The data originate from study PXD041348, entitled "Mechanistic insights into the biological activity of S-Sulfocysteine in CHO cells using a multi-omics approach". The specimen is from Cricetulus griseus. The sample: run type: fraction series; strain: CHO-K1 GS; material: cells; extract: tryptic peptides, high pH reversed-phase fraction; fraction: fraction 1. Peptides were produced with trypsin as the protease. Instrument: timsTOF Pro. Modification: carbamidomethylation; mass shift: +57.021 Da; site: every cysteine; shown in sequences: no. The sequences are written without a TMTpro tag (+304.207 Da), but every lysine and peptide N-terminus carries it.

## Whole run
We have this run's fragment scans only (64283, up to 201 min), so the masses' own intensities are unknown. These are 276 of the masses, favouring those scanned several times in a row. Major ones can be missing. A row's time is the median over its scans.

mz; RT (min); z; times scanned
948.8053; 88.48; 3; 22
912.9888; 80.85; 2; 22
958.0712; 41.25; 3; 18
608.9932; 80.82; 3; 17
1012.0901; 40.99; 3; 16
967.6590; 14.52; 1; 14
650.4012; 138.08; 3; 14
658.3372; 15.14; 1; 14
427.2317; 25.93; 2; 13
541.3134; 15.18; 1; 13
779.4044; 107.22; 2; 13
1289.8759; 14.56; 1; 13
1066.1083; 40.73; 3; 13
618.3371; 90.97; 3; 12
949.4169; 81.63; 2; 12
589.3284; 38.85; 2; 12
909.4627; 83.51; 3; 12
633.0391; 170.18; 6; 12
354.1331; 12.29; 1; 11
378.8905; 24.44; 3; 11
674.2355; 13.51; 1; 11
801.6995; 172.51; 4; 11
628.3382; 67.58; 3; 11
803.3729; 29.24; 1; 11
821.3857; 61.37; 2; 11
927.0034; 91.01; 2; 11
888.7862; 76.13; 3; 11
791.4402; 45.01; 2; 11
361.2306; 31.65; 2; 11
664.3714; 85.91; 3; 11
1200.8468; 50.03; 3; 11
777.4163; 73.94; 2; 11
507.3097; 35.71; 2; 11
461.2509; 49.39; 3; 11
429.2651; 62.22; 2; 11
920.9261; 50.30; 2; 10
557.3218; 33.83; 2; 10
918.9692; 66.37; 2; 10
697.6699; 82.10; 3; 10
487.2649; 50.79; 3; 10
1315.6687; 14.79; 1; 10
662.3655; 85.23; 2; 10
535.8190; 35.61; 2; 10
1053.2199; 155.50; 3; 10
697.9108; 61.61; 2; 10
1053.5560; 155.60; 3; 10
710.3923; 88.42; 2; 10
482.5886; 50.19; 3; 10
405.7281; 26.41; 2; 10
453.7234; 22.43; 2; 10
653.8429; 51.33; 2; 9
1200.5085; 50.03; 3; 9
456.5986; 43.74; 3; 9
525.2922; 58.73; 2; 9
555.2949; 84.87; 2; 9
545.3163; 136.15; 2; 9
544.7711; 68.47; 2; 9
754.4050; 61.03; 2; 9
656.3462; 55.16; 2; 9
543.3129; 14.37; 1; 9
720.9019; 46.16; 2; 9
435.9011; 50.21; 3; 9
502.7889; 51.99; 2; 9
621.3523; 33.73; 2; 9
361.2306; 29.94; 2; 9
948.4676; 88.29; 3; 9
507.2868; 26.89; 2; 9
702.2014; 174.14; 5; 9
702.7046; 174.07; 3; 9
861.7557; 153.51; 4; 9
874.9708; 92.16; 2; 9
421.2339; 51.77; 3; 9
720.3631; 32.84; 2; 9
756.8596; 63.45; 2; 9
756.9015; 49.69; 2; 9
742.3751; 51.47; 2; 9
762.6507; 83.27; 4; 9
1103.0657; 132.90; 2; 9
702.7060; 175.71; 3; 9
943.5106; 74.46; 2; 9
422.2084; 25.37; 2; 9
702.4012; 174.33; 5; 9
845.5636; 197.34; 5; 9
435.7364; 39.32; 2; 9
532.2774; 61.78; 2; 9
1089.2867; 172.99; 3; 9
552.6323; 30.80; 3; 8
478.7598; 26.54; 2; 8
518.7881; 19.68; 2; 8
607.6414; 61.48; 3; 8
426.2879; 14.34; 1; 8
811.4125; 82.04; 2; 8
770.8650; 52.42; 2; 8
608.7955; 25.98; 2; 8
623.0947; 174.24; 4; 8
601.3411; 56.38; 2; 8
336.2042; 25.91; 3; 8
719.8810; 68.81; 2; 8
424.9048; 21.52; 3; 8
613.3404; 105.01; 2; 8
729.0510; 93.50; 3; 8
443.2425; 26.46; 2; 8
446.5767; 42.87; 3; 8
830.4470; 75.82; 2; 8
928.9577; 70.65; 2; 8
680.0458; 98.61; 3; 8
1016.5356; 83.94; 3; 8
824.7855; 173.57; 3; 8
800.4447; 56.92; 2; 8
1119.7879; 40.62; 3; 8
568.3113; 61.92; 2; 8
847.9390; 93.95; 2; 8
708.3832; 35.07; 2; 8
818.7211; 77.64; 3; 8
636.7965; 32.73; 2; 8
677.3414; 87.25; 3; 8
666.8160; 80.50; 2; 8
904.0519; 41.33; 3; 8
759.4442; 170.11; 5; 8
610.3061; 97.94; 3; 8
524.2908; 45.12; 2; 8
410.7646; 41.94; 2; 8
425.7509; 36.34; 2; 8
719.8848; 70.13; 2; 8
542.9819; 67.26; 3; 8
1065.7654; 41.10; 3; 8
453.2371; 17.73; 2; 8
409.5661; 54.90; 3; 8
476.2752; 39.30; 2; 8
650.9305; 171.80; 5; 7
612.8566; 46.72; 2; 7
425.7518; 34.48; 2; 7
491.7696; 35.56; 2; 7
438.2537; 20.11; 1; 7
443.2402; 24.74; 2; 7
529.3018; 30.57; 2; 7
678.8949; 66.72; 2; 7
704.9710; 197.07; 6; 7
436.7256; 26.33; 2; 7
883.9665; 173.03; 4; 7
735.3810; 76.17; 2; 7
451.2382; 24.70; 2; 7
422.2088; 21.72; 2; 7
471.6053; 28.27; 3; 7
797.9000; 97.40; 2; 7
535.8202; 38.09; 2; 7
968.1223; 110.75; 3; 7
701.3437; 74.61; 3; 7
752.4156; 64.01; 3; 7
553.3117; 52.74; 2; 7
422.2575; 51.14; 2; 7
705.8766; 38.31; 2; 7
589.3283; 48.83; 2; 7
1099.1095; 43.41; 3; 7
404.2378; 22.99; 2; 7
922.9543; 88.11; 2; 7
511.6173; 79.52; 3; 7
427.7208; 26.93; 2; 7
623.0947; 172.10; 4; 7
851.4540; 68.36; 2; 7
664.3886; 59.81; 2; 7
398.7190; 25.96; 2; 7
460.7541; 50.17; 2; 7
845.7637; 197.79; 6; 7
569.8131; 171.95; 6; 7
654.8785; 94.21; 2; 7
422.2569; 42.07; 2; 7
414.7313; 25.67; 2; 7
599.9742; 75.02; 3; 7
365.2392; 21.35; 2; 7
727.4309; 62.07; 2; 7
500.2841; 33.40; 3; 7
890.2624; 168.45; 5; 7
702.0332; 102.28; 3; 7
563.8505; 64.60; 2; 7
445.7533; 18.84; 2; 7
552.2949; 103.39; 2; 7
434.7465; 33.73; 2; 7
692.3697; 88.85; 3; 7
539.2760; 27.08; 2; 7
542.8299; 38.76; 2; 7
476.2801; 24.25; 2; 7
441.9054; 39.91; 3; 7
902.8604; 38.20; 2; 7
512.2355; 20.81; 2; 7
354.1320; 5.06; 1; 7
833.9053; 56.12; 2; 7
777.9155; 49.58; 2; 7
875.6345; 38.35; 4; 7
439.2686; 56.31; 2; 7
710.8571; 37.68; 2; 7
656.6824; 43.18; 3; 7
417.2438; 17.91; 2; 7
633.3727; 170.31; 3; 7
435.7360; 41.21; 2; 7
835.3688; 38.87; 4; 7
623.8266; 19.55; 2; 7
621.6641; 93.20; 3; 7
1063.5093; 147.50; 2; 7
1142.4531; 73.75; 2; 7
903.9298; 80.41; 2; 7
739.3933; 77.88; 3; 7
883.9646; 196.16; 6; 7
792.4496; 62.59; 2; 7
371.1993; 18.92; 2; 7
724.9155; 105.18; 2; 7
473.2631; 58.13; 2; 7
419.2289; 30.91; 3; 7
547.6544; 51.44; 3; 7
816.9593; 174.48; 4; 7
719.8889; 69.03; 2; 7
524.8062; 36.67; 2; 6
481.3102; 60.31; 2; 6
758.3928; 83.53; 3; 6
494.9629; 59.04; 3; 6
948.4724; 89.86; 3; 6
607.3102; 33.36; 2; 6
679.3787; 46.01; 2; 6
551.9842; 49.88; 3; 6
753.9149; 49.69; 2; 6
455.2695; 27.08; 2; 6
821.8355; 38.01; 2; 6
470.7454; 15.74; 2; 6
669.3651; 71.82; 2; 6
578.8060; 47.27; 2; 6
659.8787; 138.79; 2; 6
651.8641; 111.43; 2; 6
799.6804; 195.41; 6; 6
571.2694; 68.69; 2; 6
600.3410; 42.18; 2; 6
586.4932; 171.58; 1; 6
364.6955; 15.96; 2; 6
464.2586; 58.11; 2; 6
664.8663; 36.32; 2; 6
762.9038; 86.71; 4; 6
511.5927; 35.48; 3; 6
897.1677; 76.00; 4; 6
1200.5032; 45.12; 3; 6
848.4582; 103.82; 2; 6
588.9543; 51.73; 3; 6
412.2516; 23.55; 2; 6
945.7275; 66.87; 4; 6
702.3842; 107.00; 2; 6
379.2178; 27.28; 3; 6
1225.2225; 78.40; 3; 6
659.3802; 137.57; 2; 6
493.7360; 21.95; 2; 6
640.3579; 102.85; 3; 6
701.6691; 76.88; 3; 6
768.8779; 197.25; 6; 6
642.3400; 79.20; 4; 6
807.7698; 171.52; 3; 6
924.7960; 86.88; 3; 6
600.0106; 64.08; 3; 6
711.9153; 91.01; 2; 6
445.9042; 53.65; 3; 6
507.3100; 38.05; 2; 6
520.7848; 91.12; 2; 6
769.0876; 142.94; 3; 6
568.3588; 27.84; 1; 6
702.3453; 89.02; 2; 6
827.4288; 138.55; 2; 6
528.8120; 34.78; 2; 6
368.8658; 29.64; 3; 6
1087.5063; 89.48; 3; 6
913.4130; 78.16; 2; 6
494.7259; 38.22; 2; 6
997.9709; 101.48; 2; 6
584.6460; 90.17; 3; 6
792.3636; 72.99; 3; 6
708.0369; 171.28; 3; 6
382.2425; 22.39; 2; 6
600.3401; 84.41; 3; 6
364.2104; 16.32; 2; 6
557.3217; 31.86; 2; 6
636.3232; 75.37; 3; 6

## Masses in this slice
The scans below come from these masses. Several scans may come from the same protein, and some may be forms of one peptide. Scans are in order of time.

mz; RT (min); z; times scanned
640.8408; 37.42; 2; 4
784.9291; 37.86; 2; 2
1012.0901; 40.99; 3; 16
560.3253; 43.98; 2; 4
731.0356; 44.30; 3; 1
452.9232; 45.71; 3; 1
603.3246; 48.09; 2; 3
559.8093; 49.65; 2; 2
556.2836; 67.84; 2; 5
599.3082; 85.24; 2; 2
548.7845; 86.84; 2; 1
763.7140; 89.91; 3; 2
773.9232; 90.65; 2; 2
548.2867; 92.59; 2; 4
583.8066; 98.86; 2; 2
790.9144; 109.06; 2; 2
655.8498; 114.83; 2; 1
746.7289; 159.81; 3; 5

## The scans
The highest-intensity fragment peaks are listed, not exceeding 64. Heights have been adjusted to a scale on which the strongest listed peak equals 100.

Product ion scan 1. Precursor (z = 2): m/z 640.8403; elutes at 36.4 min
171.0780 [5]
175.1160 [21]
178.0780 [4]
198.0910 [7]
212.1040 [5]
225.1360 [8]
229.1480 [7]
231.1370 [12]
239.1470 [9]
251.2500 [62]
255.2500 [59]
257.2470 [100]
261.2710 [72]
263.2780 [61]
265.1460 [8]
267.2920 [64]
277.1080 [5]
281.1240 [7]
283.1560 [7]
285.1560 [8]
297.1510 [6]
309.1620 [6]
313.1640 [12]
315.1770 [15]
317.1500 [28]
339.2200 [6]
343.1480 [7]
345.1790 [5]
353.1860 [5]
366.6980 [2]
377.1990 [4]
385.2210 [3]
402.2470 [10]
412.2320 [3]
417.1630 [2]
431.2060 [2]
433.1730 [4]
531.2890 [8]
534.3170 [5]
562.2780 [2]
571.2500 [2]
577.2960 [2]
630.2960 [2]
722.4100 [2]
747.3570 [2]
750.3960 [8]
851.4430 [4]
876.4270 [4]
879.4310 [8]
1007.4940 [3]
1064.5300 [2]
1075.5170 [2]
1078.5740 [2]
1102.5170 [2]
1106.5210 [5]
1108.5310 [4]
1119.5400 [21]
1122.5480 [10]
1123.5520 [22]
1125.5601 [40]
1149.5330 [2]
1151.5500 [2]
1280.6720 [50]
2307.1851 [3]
Leading candidate: TGASEEAGVR (confidence 90%)
Peak annotations: 175.12: y1 | 385.22: y4-NH3 | 402.25: y4 | 531.29: y5 | 534.32: b3 | 747.36: y7 | 750.40: b5 | 851.44: a6 | 879.43: b6 | 1007.49: b8 | 1280.67: parent

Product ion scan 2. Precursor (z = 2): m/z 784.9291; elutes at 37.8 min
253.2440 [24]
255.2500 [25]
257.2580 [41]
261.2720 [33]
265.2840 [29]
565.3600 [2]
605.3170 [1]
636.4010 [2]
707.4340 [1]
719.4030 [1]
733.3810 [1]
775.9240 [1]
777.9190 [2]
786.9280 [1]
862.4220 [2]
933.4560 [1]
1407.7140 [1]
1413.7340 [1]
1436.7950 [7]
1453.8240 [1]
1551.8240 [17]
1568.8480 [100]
Leading candidate: GNEQEAAKN (confidence 90%)
Peak annotations: 565.36: y2 | 605.32: b3 | 636.40: y3 | 707.43: y4 | 733.38: b4 | 775.92: parent-H2O++ | 862.42: b5 | 933.46: b6 | 1436.80: b8 | 1568.85: parent

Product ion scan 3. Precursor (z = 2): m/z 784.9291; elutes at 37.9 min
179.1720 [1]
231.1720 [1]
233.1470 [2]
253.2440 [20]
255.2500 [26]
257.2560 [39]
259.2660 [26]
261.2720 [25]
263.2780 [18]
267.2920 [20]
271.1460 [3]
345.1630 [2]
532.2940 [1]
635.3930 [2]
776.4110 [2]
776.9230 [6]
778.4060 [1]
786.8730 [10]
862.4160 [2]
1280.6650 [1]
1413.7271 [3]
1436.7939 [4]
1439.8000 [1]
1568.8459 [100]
Leading candidate: GNEQEAAKN (confidence 65%)
Peak annotations: 776.41: parent-NH3++ | 862.42: b5 | 1436.79: b8 | 1568.85: parent

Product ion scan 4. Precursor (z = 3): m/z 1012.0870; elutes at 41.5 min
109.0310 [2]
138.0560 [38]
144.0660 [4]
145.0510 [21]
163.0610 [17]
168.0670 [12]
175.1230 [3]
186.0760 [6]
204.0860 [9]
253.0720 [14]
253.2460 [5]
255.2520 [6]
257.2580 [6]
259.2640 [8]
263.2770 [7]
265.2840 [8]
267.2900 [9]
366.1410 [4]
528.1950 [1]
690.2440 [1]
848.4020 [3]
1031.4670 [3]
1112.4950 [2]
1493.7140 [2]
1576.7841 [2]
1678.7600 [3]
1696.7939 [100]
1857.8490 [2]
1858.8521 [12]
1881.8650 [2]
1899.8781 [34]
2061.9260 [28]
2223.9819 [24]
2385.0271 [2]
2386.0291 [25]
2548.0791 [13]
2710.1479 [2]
Leading candidate: no confident match

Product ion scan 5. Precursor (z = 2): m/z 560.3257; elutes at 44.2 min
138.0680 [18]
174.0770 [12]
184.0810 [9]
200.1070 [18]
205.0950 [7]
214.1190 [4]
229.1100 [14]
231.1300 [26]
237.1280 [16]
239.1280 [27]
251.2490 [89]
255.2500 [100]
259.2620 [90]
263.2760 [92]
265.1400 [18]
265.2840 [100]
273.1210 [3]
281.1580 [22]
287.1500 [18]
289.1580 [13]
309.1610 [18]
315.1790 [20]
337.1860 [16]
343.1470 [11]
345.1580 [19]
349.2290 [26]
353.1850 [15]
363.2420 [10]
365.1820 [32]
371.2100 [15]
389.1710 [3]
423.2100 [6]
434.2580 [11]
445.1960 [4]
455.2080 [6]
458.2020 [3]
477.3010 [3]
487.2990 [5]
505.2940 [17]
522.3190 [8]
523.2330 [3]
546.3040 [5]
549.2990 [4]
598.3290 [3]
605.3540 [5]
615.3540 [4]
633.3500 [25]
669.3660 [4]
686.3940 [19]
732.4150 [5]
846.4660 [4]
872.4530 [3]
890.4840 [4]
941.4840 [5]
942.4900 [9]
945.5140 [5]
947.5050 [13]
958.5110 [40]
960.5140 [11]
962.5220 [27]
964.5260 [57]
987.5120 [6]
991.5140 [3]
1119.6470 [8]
Leading candidate: EAQVNVR (confidence 90%)
Peak annotations: 371.21: y3-NH3 | 434.26: b1 | 477.30: a2 | 487.30: y4 | 505.29: b2 | 598.33: y5-NH3 | 605.35: a3 | 615.35: y5 | 633.35: b3 | 669.37: y6-NH3 | 686.39: y6 | 732.42: b4 | 846.47: b5 | 945.51: b6 | 1119.65: parent

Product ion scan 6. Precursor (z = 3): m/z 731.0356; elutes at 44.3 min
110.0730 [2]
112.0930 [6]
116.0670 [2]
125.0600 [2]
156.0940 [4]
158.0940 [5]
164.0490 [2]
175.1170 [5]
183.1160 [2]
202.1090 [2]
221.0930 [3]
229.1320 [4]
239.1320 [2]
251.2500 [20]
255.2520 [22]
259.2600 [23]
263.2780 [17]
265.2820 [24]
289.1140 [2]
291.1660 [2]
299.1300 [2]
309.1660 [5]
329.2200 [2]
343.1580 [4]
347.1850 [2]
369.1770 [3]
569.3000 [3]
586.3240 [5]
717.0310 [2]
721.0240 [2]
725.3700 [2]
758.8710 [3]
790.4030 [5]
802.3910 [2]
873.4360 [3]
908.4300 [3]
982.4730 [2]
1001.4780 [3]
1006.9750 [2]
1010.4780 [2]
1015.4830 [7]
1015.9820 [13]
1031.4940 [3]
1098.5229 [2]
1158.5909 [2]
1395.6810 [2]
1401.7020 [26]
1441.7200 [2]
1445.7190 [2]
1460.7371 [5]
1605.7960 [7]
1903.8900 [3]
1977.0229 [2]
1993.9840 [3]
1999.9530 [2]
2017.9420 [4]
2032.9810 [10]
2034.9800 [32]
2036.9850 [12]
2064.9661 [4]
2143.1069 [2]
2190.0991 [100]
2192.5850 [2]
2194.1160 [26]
Leading candidate: AGGGQDSRPTSASEPGGSLR (confidence 90%)
Peak annotations: 158.09: y1-NH3 | 175.12: y1 | 569.30: y6-NH3 | 586.32: y6 | 725.37: parent-NH3+++ | 758.87: y15++ | 790.40: b6 | 802.39: y8 | 873.44: y9 | 908.43: y19++ | 1158.59: y12 | 1401.70: y14 | 1605.80: b14 | 1903.89: b18 | 1999.95: b19-NH3

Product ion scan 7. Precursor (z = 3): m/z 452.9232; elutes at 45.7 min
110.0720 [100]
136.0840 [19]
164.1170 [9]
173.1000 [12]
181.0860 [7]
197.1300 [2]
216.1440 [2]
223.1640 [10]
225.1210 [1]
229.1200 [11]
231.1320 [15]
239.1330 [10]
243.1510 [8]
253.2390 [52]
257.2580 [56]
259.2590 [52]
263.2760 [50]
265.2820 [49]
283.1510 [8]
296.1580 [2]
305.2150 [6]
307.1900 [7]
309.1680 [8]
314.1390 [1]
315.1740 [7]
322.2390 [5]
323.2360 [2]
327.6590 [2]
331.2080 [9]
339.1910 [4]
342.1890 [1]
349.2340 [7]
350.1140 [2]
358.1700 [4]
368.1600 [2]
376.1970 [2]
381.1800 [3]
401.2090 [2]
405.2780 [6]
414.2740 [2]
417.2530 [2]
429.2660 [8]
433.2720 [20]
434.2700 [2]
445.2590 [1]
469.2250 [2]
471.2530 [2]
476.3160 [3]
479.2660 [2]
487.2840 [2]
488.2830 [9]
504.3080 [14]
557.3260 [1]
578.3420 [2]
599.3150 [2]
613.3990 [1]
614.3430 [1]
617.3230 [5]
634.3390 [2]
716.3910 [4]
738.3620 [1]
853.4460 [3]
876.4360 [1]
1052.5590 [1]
Leading candidate: QAHVELAER (confidence 99%)
Peak annotations: 110.07: imm. H | 305.22: tag ion | 309.17: y5++ | 358.17: y3-NH3 | 405.28: a1 | 433.27: b1 | 471.25: y4-NH3 | 476.32: a2 | 487.28: b2-NH3 | 488.28: y4 | 504.31: b2 | 599.32: y5-H2O | 617.32: y5 | 716.39: y6 | 853.45: y7

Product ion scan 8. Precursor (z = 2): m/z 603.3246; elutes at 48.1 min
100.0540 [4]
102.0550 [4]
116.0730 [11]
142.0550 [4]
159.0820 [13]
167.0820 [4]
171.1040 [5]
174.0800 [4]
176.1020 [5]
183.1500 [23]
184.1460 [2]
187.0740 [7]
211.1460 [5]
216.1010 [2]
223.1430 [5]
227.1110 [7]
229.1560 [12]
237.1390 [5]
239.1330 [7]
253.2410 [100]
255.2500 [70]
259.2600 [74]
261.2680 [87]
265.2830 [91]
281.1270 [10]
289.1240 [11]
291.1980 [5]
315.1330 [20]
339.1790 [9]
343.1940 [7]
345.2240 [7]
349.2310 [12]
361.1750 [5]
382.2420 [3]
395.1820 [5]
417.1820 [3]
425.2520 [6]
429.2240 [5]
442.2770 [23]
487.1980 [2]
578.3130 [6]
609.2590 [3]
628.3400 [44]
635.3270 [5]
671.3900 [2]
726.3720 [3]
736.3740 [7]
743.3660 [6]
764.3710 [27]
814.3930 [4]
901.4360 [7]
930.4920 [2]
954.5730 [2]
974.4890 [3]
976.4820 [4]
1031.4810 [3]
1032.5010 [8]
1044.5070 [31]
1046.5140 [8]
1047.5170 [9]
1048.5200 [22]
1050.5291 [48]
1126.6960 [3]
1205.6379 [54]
Leading candidate: SADGEPLGR (confidence 85%)
Peak annotations: 102.06: imm. E | 345.22: y3 | 425.25: y4-NH3 | 442.28: y4 | 578.31: b3 | 628.34: y6 | 635.33: b4 | 736.37: a5 | 743.37: y7 | 764.37: b5 | 814.39: y8 | 1205.64: parent

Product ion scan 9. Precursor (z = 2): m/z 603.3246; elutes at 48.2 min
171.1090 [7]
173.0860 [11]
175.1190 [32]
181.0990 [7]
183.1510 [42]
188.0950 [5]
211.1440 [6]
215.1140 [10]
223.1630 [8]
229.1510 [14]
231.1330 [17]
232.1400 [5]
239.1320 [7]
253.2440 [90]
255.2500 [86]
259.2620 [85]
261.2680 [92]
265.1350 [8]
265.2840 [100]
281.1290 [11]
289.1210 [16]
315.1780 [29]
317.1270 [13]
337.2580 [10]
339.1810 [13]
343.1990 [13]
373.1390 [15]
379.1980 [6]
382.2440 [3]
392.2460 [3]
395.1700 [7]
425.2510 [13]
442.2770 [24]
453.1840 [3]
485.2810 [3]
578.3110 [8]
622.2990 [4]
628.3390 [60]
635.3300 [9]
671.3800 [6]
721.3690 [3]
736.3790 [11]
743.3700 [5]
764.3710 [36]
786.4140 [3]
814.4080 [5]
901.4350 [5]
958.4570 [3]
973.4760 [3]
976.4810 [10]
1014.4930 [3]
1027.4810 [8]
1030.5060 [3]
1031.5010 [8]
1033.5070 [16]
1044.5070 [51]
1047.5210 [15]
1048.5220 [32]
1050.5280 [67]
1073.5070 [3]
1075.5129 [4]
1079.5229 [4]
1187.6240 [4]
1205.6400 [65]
The same precursor as scan 8 and at about the same time. Shared peaks include scan 8's b3, b4, b5, y4, y6, y7 and y8.
Leading candidate: SADGEPLGR (confidence 99%)
Peak annotations: 175.12: y1 | 215.11: y2-NH3 | 232.14: y2 | 392.25: b1 | 425.25: y4-NH3 | 442.28: y4 | 578.31: b3 | 628.34: y6 | 635.33: b4 | 736.38: a5 | 743.37: y7 | 764.37: b5 | 814.41: y8 | 1205.64: parent

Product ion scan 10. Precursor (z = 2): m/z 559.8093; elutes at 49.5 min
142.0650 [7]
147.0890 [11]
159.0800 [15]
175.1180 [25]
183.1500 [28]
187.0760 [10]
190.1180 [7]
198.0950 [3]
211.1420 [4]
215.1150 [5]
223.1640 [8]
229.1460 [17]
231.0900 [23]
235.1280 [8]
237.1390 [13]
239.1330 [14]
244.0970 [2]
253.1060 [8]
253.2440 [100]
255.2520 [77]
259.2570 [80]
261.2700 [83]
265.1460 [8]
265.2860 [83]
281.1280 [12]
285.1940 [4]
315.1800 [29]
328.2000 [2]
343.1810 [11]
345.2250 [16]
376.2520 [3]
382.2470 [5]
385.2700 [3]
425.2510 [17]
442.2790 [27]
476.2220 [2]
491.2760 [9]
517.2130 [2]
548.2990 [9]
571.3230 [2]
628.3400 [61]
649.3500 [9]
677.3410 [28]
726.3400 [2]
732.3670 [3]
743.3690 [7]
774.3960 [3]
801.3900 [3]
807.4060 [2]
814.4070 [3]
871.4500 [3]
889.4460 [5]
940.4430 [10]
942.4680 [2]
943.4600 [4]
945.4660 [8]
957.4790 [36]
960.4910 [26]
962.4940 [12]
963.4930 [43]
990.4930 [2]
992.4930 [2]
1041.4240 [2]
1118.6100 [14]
Relative to scan 8, the neutral mass is about 87.03 Da lighter. The peaks in common include that scan's y3, y4, y6 and y7. Moved by the same mass: that scan's b3 to 491.28 (b2 here), b4 to 548.30 (b3 here), b5 to 677.34 (b4 here).
Leading candidate: ADGEPLGR (confidence 99%)
Peak annotations: 175.12: y1 | 215.12: y2-NH3 | 328.20: y3-NH3 | 345.23: y3 | 376.25: b1 | 425.25: y4-NH3 | 442.28: y4 | 491.28: b2 | 548.30: b3 | 571.32: y5 | 628.34: y6 | 649.35: a4 | 677.34: b4 | 726.34: y7-NH3 | 743.37: y7 | 774.40: b5 | 1118.61: parent

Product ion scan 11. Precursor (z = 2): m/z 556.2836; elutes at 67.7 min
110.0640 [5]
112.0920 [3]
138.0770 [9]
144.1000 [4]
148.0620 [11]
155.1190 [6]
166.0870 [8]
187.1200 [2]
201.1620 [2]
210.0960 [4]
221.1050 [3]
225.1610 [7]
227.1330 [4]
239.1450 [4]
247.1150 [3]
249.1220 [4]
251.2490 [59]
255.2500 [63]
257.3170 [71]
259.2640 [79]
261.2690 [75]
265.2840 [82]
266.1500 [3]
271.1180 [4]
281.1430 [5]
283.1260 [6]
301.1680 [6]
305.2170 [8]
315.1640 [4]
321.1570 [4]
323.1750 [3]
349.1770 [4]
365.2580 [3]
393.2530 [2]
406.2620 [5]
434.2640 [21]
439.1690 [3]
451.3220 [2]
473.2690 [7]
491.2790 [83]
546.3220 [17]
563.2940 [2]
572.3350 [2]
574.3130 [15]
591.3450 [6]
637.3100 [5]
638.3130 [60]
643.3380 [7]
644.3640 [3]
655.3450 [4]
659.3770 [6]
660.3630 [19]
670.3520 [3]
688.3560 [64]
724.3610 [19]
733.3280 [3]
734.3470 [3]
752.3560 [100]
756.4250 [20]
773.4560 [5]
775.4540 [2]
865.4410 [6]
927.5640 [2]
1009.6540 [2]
Leading candidate: EGM[+15.9949]NIVE (confidence 99%)
Peak annotations: 148.06: y1 | 305.22: tag ion | 406.26: a1 | 473.27: b2-H2O | 491.28: b2 | 574.31: b3-CH4SO | 638.31: b3 | 688.36: b4-CH4SO | 724.36: a4 | 734.35: b4-H2O | 752.36: b4 | 865.44: b5

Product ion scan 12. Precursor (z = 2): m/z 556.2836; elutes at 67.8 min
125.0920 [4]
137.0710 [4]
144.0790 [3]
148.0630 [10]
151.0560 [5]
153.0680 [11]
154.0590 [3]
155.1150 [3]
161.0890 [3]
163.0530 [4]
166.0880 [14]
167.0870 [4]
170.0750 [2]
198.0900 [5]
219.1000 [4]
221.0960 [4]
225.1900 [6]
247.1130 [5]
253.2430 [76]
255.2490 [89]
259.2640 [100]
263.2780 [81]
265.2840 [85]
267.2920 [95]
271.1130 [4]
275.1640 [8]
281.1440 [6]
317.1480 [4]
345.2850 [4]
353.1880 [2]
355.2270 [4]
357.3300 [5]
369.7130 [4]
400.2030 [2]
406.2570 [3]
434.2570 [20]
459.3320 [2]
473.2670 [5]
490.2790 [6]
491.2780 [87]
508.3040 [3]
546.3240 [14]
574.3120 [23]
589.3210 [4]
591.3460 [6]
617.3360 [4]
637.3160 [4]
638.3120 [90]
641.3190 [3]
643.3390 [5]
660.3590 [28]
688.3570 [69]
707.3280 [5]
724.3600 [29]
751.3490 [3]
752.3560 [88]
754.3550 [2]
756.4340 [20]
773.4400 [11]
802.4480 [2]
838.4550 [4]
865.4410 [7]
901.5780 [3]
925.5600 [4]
Same precursor as scan 11 and at about the same time. Shared peaks include scan 11's b2, b3, b4, b5 and y1.
Leading candidate: EGM[+15.9949]NIVE (confidence 98%)
Peak annotations: 148.06: y1 | 434.26: b1 | 473.27: b2-H2O | 491.28: b2 | 574.31: b3-CH4SO | 638.31: b3 | 688.36: b4-CH4SO | 724.36: a4 | 752.36: b4 | 865.44: b5

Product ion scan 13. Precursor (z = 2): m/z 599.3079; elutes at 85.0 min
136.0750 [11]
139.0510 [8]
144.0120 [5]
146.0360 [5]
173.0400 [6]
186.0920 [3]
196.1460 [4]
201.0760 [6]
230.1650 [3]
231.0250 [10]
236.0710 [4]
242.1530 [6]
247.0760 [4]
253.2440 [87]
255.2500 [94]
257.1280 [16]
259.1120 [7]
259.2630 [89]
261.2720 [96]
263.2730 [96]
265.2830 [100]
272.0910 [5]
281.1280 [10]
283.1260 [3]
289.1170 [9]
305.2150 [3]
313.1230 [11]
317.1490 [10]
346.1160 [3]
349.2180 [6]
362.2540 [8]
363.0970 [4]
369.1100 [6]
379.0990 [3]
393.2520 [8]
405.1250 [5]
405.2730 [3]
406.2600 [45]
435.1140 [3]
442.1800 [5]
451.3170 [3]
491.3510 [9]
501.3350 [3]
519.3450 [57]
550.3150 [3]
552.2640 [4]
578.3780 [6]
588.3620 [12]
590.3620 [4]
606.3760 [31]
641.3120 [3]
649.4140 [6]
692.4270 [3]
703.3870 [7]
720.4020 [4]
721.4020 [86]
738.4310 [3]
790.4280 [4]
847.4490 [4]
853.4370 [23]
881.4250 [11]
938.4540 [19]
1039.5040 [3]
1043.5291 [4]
Leading candidate: TISDCGQL (confidence 95%)
Peak annotations: 305.22: tag ion | 346.12: internal-CGQ | 363.10: internal-SDC | 406.26: b1 | 491.35: a2 | 501.34: b2-H2O | 519.35: b2 | 578.38: a3 | 588.36: b3-H2O | 606.38: b3 | 703.39: b4-H2O | 721.40: b4 | 853.44: a5 | 881.43: b5 | 938.45: b6

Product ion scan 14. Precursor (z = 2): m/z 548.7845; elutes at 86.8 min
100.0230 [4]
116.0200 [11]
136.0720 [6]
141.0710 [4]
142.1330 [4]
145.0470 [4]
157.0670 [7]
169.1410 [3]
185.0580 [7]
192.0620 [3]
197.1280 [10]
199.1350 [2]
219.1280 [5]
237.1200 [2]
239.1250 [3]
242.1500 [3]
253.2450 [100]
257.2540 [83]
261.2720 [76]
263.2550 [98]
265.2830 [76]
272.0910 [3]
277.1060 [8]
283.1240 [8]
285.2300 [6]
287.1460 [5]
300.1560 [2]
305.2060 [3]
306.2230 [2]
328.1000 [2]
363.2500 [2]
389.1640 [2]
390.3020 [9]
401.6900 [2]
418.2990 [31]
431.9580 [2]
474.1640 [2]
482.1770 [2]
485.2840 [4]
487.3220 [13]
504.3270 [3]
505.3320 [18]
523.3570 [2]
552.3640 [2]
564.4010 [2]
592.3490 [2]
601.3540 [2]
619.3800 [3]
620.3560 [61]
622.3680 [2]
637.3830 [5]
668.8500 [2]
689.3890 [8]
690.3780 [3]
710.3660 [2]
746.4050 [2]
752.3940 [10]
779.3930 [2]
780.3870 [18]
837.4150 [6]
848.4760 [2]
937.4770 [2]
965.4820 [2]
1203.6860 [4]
Against scan 13, the neutral mass is about 101.05 Da lighter. Moved by the same mass: that scan's b2 to 418.30 (b1 here), b3 to 505.33 (b2 here), b4 to 620.36 (b3 here), b5 to 780.39 (b4 here), b6 to 837.42 (b5 here).
Leading candidate: ISDCGQL (confidence 95%)
Peak annotations: 242.15: y2-H2O | 300.16: y3-NH3 | 390.30: a1 | 418.30: b1 | 487.32: b2-H2O | 505.33: b2 | 620.36: b3 | 752.39: a4 | 780.39: b4 | 837.42: b5 | 937.48: a6 | 965.48: b6

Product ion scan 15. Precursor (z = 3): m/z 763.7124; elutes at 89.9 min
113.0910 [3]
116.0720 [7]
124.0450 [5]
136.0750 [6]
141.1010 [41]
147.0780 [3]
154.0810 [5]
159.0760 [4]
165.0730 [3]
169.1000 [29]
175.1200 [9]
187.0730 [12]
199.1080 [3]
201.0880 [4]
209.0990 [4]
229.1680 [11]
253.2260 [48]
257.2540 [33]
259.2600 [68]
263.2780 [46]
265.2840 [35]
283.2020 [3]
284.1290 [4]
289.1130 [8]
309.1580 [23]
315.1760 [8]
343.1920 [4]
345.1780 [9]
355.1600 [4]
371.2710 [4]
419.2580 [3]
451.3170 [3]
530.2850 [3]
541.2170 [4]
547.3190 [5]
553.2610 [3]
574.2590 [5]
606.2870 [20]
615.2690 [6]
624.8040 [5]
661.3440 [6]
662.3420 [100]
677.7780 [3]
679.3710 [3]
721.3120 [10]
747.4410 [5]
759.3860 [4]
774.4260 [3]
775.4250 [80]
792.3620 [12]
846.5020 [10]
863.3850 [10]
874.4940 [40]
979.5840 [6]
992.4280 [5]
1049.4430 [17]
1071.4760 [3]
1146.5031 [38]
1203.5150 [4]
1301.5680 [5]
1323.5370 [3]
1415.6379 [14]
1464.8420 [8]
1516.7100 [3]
Leading candidate: NAGDLVPATPGEAADAESGSR (confidence 99%)
Peak annotations: 159.08: internal-GE-CO | 175.12: y1 | 187.07: internal-GE | 199.11: internal-TP | 201.09: internal-EA | 355.16: internal-PGEA | 419.26: b1 | 530.29: b3-NH3 | 547.32: b3 | 553.26: internal-PATPGE | 606.29: y6 | 615.27: y13-H2O++ | 662.34: b4 | 721.31: y7 | 775.43: b5 | 846.50: a6 | 863.39: y9 | 874.49: b6 | 992.43: y10 | 1049.44: y11 | 1146.50: y12 | 1301.57: y14-NH3 | 1415.64: y15

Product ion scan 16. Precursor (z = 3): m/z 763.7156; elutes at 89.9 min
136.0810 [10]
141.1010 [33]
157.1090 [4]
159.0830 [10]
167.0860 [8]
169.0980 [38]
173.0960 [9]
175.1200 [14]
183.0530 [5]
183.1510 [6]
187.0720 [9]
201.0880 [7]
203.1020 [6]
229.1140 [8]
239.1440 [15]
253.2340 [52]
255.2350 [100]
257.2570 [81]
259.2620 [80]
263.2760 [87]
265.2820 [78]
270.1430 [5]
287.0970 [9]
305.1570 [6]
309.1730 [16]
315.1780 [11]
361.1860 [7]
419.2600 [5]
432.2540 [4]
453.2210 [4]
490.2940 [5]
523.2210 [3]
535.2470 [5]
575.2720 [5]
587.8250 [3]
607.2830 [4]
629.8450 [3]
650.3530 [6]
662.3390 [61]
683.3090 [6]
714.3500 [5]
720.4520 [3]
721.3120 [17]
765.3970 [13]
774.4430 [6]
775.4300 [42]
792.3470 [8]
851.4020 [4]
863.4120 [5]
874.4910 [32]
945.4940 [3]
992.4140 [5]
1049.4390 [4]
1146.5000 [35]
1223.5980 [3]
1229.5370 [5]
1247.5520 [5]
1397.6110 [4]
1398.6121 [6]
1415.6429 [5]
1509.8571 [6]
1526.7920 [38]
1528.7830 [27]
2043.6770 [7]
The same precursor as scan 15 and at about the same time. Recurring here: scan 15's b5, b6, y1, y7, y10, y11, y12 and y15.
Leading candidate: NAGDLVPATPGEAADAESGSR (confidence 99%)
Peak annotations: 157.11: y1-H2O | 175.12: y1 | 270.14: internal-PAT | 419.26: b1 | 490.29: b2 | 535.25: y5 | 662.34: b4 | 721.31: y7 | 775.43: b5 | 792.35: y8 | 863.41: y18-NH3++ | 874.49: b6 | 992.41: y10 | 1049.44: y11 | 1146.50: y12 | 1229.54: y13-H2O | 1247.55: y13 | 1397.61: y15-H2O | 1398.61: y15-NH3 | 1415.64: y15

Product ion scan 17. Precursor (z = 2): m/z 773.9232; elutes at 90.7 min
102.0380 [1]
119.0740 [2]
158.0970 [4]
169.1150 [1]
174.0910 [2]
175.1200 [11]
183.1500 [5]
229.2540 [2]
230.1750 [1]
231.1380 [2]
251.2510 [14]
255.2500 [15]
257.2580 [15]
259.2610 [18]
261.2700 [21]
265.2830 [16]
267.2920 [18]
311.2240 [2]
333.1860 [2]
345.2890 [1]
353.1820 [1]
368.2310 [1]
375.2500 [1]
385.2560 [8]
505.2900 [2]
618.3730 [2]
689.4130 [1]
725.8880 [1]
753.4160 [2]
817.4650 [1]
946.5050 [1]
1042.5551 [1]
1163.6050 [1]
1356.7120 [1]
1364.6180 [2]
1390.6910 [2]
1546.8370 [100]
Leading candidate: AELAQETDPLR (confidence 90%)
Peak annotations: 175.12: y1 | 368.23: y3-NH3 | 385.26: y3 | 505.29: b2 | 618.37: b3 | 689.41: b4 | 817.47: b5 | 946.51: b6 | 1042.56: y9 | 1546.84: parent

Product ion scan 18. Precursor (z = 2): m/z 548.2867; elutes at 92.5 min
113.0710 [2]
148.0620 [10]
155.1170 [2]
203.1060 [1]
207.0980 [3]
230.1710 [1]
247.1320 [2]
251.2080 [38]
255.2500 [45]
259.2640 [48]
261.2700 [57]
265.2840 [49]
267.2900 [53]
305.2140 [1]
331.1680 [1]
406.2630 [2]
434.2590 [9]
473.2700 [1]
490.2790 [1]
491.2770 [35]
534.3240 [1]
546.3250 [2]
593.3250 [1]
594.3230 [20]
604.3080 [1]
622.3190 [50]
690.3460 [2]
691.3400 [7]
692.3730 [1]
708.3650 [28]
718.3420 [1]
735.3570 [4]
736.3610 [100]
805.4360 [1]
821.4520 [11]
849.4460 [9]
Compared with scan 11, this peptide measures about 15.99 Da lighter. Shared peaks include that scan's b2 and y1. Moved by the same mass: scan 11's b3 to 622.32, b4 to 736.36, b5 to 849.45.
Leading candidate: EGMNIVE (confidence 98%)
Peak annotations: 148.06: y1 | 247.13: y2 | 305.21: tag ion | 406.26: a1 | 434.26: b1 | 473.27: b2-H2O | 491.28: b2 | 594.32: a3 | 604.31: b3-H2O | 622.32: b3 | 708.37: a4 | 718.34: b4-H2O | 736.36: b4 | 821.45: a5 | 849.45: b5

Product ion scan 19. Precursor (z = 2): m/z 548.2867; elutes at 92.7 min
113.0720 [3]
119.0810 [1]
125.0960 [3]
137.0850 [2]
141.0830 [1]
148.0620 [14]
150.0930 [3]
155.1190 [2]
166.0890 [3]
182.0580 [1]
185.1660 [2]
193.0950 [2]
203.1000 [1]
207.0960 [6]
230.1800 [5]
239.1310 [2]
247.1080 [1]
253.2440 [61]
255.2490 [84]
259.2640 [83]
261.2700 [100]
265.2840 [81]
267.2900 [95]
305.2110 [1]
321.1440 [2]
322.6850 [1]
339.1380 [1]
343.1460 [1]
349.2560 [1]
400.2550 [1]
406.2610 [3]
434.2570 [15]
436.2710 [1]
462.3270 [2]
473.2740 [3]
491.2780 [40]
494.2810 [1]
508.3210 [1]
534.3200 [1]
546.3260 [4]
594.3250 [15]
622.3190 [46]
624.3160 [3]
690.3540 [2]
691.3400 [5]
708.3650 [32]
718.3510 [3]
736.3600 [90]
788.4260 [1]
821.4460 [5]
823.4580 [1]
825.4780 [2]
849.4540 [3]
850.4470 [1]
The same precursor as scan 18 and at about the same time. Shared peaks include that scan's b1, b2, b3, b4, b5 and y1.
Leading candidate: EGMNIVE (confidence 95%)
Peak annotations: 148.06: y1 | 406.26: a1 | 434.26: b1 | 473.27: b2-H2O | 491.28: b2 | 594.33: a3 | 622.32: b3 | 708.37: a4 | 718.35: b4-H2O | 736.36: b4 | 821.45: a5 | 849.45: b5

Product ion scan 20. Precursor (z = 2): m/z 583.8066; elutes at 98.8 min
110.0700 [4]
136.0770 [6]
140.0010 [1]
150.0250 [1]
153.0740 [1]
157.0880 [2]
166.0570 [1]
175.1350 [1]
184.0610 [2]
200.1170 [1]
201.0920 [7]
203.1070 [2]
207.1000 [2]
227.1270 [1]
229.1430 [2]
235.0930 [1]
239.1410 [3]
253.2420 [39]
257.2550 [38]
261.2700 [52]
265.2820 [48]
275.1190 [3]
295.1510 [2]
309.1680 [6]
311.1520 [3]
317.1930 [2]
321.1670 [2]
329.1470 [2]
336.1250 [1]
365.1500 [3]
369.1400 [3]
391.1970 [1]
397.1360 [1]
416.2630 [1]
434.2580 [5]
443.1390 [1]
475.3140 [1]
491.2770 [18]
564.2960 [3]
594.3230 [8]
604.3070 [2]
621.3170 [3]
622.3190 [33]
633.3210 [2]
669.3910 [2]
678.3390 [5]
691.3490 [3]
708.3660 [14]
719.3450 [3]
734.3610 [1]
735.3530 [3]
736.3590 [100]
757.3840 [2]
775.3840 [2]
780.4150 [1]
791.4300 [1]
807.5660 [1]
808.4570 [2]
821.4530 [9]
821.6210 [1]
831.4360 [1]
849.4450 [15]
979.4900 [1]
Relative to scan 18, the neutral mass is about 71.04 Da heavier. The peaks in common include that scan's b1, b2, b3, b4 and b5.
Leading candidate: EGMNIVEA (confidence 90%)
Peak annotations: 434.26: b1 | 491.28: b2 | 594.32: a3 | 604.31: b3-H2O | 622.32: b3 | 708.37: a4 | 736.36: b4 | 821.45: a5 | 831.44: b5-H2O | 849.45: b5

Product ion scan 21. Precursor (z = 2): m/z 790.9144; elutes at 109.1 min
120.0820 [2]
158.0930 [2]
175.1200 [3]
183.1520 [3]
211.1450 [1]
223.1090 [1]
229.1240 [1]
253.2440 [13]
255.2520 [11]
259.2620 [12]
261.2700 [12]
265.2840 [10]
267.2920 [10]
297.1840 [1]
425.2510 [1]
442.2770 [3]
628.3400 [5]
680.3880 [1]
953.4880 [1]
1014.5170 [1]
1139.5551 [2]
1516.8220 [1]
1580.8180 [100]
Compared with scan 8, this peptide measures about 375.18 Da heavier. Shared peaks include that scan's y4 and y6. Moved by the same mass: scan 8's b3 to 953.49 (b6 here), b5 to 1139.56 (b8 here).
Leading candidate: FDISADGEPLGR (confidence 90%)
Peak annotations: 120.08: imm. F | 158.09: y1-NH3 | 175.12: y1 | 425.25: y4-NH3 | 442.28: y4 | 628.34: y6 | 680.39: b3 | 953.49: b6 | 1014.52: y10 | 1139.56: b8 | 1580.82: parent

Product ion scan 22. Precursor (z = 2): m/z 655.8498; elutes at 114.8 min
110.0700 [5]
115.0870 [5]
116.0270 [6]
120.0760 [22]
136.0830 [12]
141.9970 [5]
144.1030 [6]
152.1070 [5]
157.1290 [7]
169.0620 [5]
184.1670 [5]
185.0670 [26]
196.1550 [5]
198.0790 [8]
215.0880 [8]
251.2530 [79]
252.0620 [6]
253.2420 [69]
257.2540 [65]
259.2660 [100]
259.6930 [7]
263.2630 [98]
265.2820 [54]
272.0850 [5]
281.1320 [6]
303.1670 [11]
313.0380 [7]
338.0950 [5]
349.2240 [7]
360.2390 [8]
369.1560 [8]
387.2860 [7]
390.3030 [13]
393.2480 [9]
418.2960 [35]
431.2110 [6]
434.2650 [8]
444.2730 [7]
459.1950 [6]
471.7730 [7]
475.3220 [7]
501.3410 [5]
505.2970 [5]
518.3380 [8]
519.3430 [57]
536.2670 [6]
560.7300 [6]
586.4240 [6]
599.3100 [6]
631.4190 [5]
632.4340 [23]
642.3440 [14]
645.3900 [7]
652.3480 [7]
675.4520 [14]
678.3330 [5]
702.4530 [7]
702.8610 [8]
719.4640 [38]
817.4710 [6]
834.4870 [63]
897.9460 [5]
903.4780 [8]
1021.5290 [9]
Against scan 13, the neutral mass is about 113.08 Da heavier. Moved by the same mass: scan 13's b1 to 519.34 (b2 here), b2 to 632.43 (b3 here), b3 to 719.46 (b4 here), b4 to 834.49 (b5 here).
Leading candidate: ITISDCGQL (confidence 95%)
Peak annotations: 390.30: a1 | 418.30: b1 | 501.34: b2-H2O | 519.34: b2 | 632.43: b3 | 719.46: b4 | 834.49: b5

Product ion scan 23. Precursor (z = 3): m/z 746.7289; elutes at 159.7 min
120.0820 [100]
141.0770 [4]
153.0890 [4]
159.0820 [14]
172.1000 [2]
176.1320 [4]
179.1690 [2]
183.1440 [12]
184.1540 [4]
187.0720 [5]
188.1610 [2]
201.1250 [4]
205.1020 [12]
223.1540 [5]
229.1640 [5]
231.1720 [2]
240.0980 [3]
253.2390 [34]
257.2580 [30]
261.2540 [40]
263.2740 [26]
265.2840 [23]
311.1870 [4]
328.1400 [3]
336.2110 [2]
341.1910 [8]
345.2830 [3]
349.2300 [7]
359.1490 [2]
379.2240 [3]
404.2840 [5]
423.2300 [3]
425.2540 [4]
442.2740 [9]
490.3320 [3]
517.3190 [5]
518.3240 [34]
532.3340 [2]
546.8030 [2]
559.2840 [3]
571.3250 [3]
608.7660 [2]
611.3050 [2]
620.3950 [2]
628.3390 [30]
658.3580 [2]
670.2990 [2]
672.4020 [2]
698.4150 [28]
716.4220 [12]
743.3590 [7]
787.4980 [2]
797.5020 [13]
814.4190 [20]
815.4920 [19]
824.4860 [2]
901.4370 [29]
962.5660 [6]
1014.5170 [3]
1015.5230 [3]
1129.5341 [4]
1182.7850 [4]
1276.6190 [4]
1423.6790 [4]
Relative to scan 21, the neutral mass is about 657.35 Da heavier. Recurring here: scan 21's y4, y6 and y10.
Leading candidate: VNPTVFFDISADGEPLGR (confidence 99%)
Peak annotations: 120.08: imm. F | 187.07: internal-AD | 404.28: b1 | 425.25: y4-NH3 | 442.27: y4 | 490.33: a2 | 518.32: b2 | 571.33: y5 | 611.31: y6-NH3 | 628.34: y6 | 698.42: b4-H2O | 716.42: b4 | 743.36: y7 | 787.50: a5 | 814.42: y8 | 815.49: b5 | 901.44: y9 | 962.57: b6 | 1014.52: y10 | 1129.53: y11 | 1276.62: y12 | 1423.68: y13

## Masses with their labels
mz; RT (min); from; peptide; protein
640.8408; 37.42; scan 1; TGASEEAGVR; C2cd2l
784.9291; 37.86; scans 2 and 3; GNEQEAAKN; Thrap3
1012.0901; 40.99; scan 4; unlabelled; -
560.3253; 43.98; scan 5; EAQVNVR; Thrap3
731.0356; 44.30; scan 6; AGGGQDSRPTSASEPGGSLR; C2cd2l
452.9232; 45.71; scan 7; QAHVELAER; Pold1
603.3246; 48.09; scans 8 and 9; SADGEPLGR; PPIA
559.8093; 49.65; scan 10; ADGEPLGR; PPIA
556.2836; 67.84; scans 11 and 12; EGM[+15.9949]NIVE; PPIA
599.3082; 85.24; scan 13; TISDCGQL; PPIA
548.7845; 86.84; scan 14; ISDCGQL; PPIA
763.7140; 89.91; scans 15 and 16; NAGDLVPATPGEAADAESGSR; Cdkn2aip
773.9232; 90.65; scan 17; AELAQETDPLR; Pold1
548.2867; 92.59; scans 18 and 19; EGMNIVE; PPIA
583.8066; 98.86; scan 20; EGMNIVEA; PPIA
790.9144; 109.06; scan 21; FDISADGEPLGR; PPIA
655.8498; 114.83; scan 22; ITISDCGQL; PPIA
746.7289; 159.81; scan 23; VNPTVFFDISADGEPLGR; PPIA

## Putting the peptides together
- Scans 1 and 6: 2 peptides of Phospholipid transfer protein C2CD2L isoform X1 (C2cd2l, A0A9J7FXV9). These scans cover residues 42-61 and 77-86 of its 707 residues.
- Scans 2 and 5: 2 peptides of Thyroid hormone receptor-associated protein 3 (Thrap3, A0A8C2LF43). These scans cover residues 564-570 and 659-667 of its 952 residues. Scan 3 may belong here too.
- Scans 7 and 17: 2 peptides of DNA polymerase (Pold1, A0A8C2LHP4). These scans cover residues 668-678 and 894-902 of its 1103 residues.
- Scans 8, 9, 10, 11, 12, 13, 14, 18, 19, 20, 21, 22 and 23: 9 peptides of Peptidyl-prolyl cis-trans isomerase A (PPIA, P14851). These scans cover residues 2-19, 134-141 and 156-164 of its 164 residues.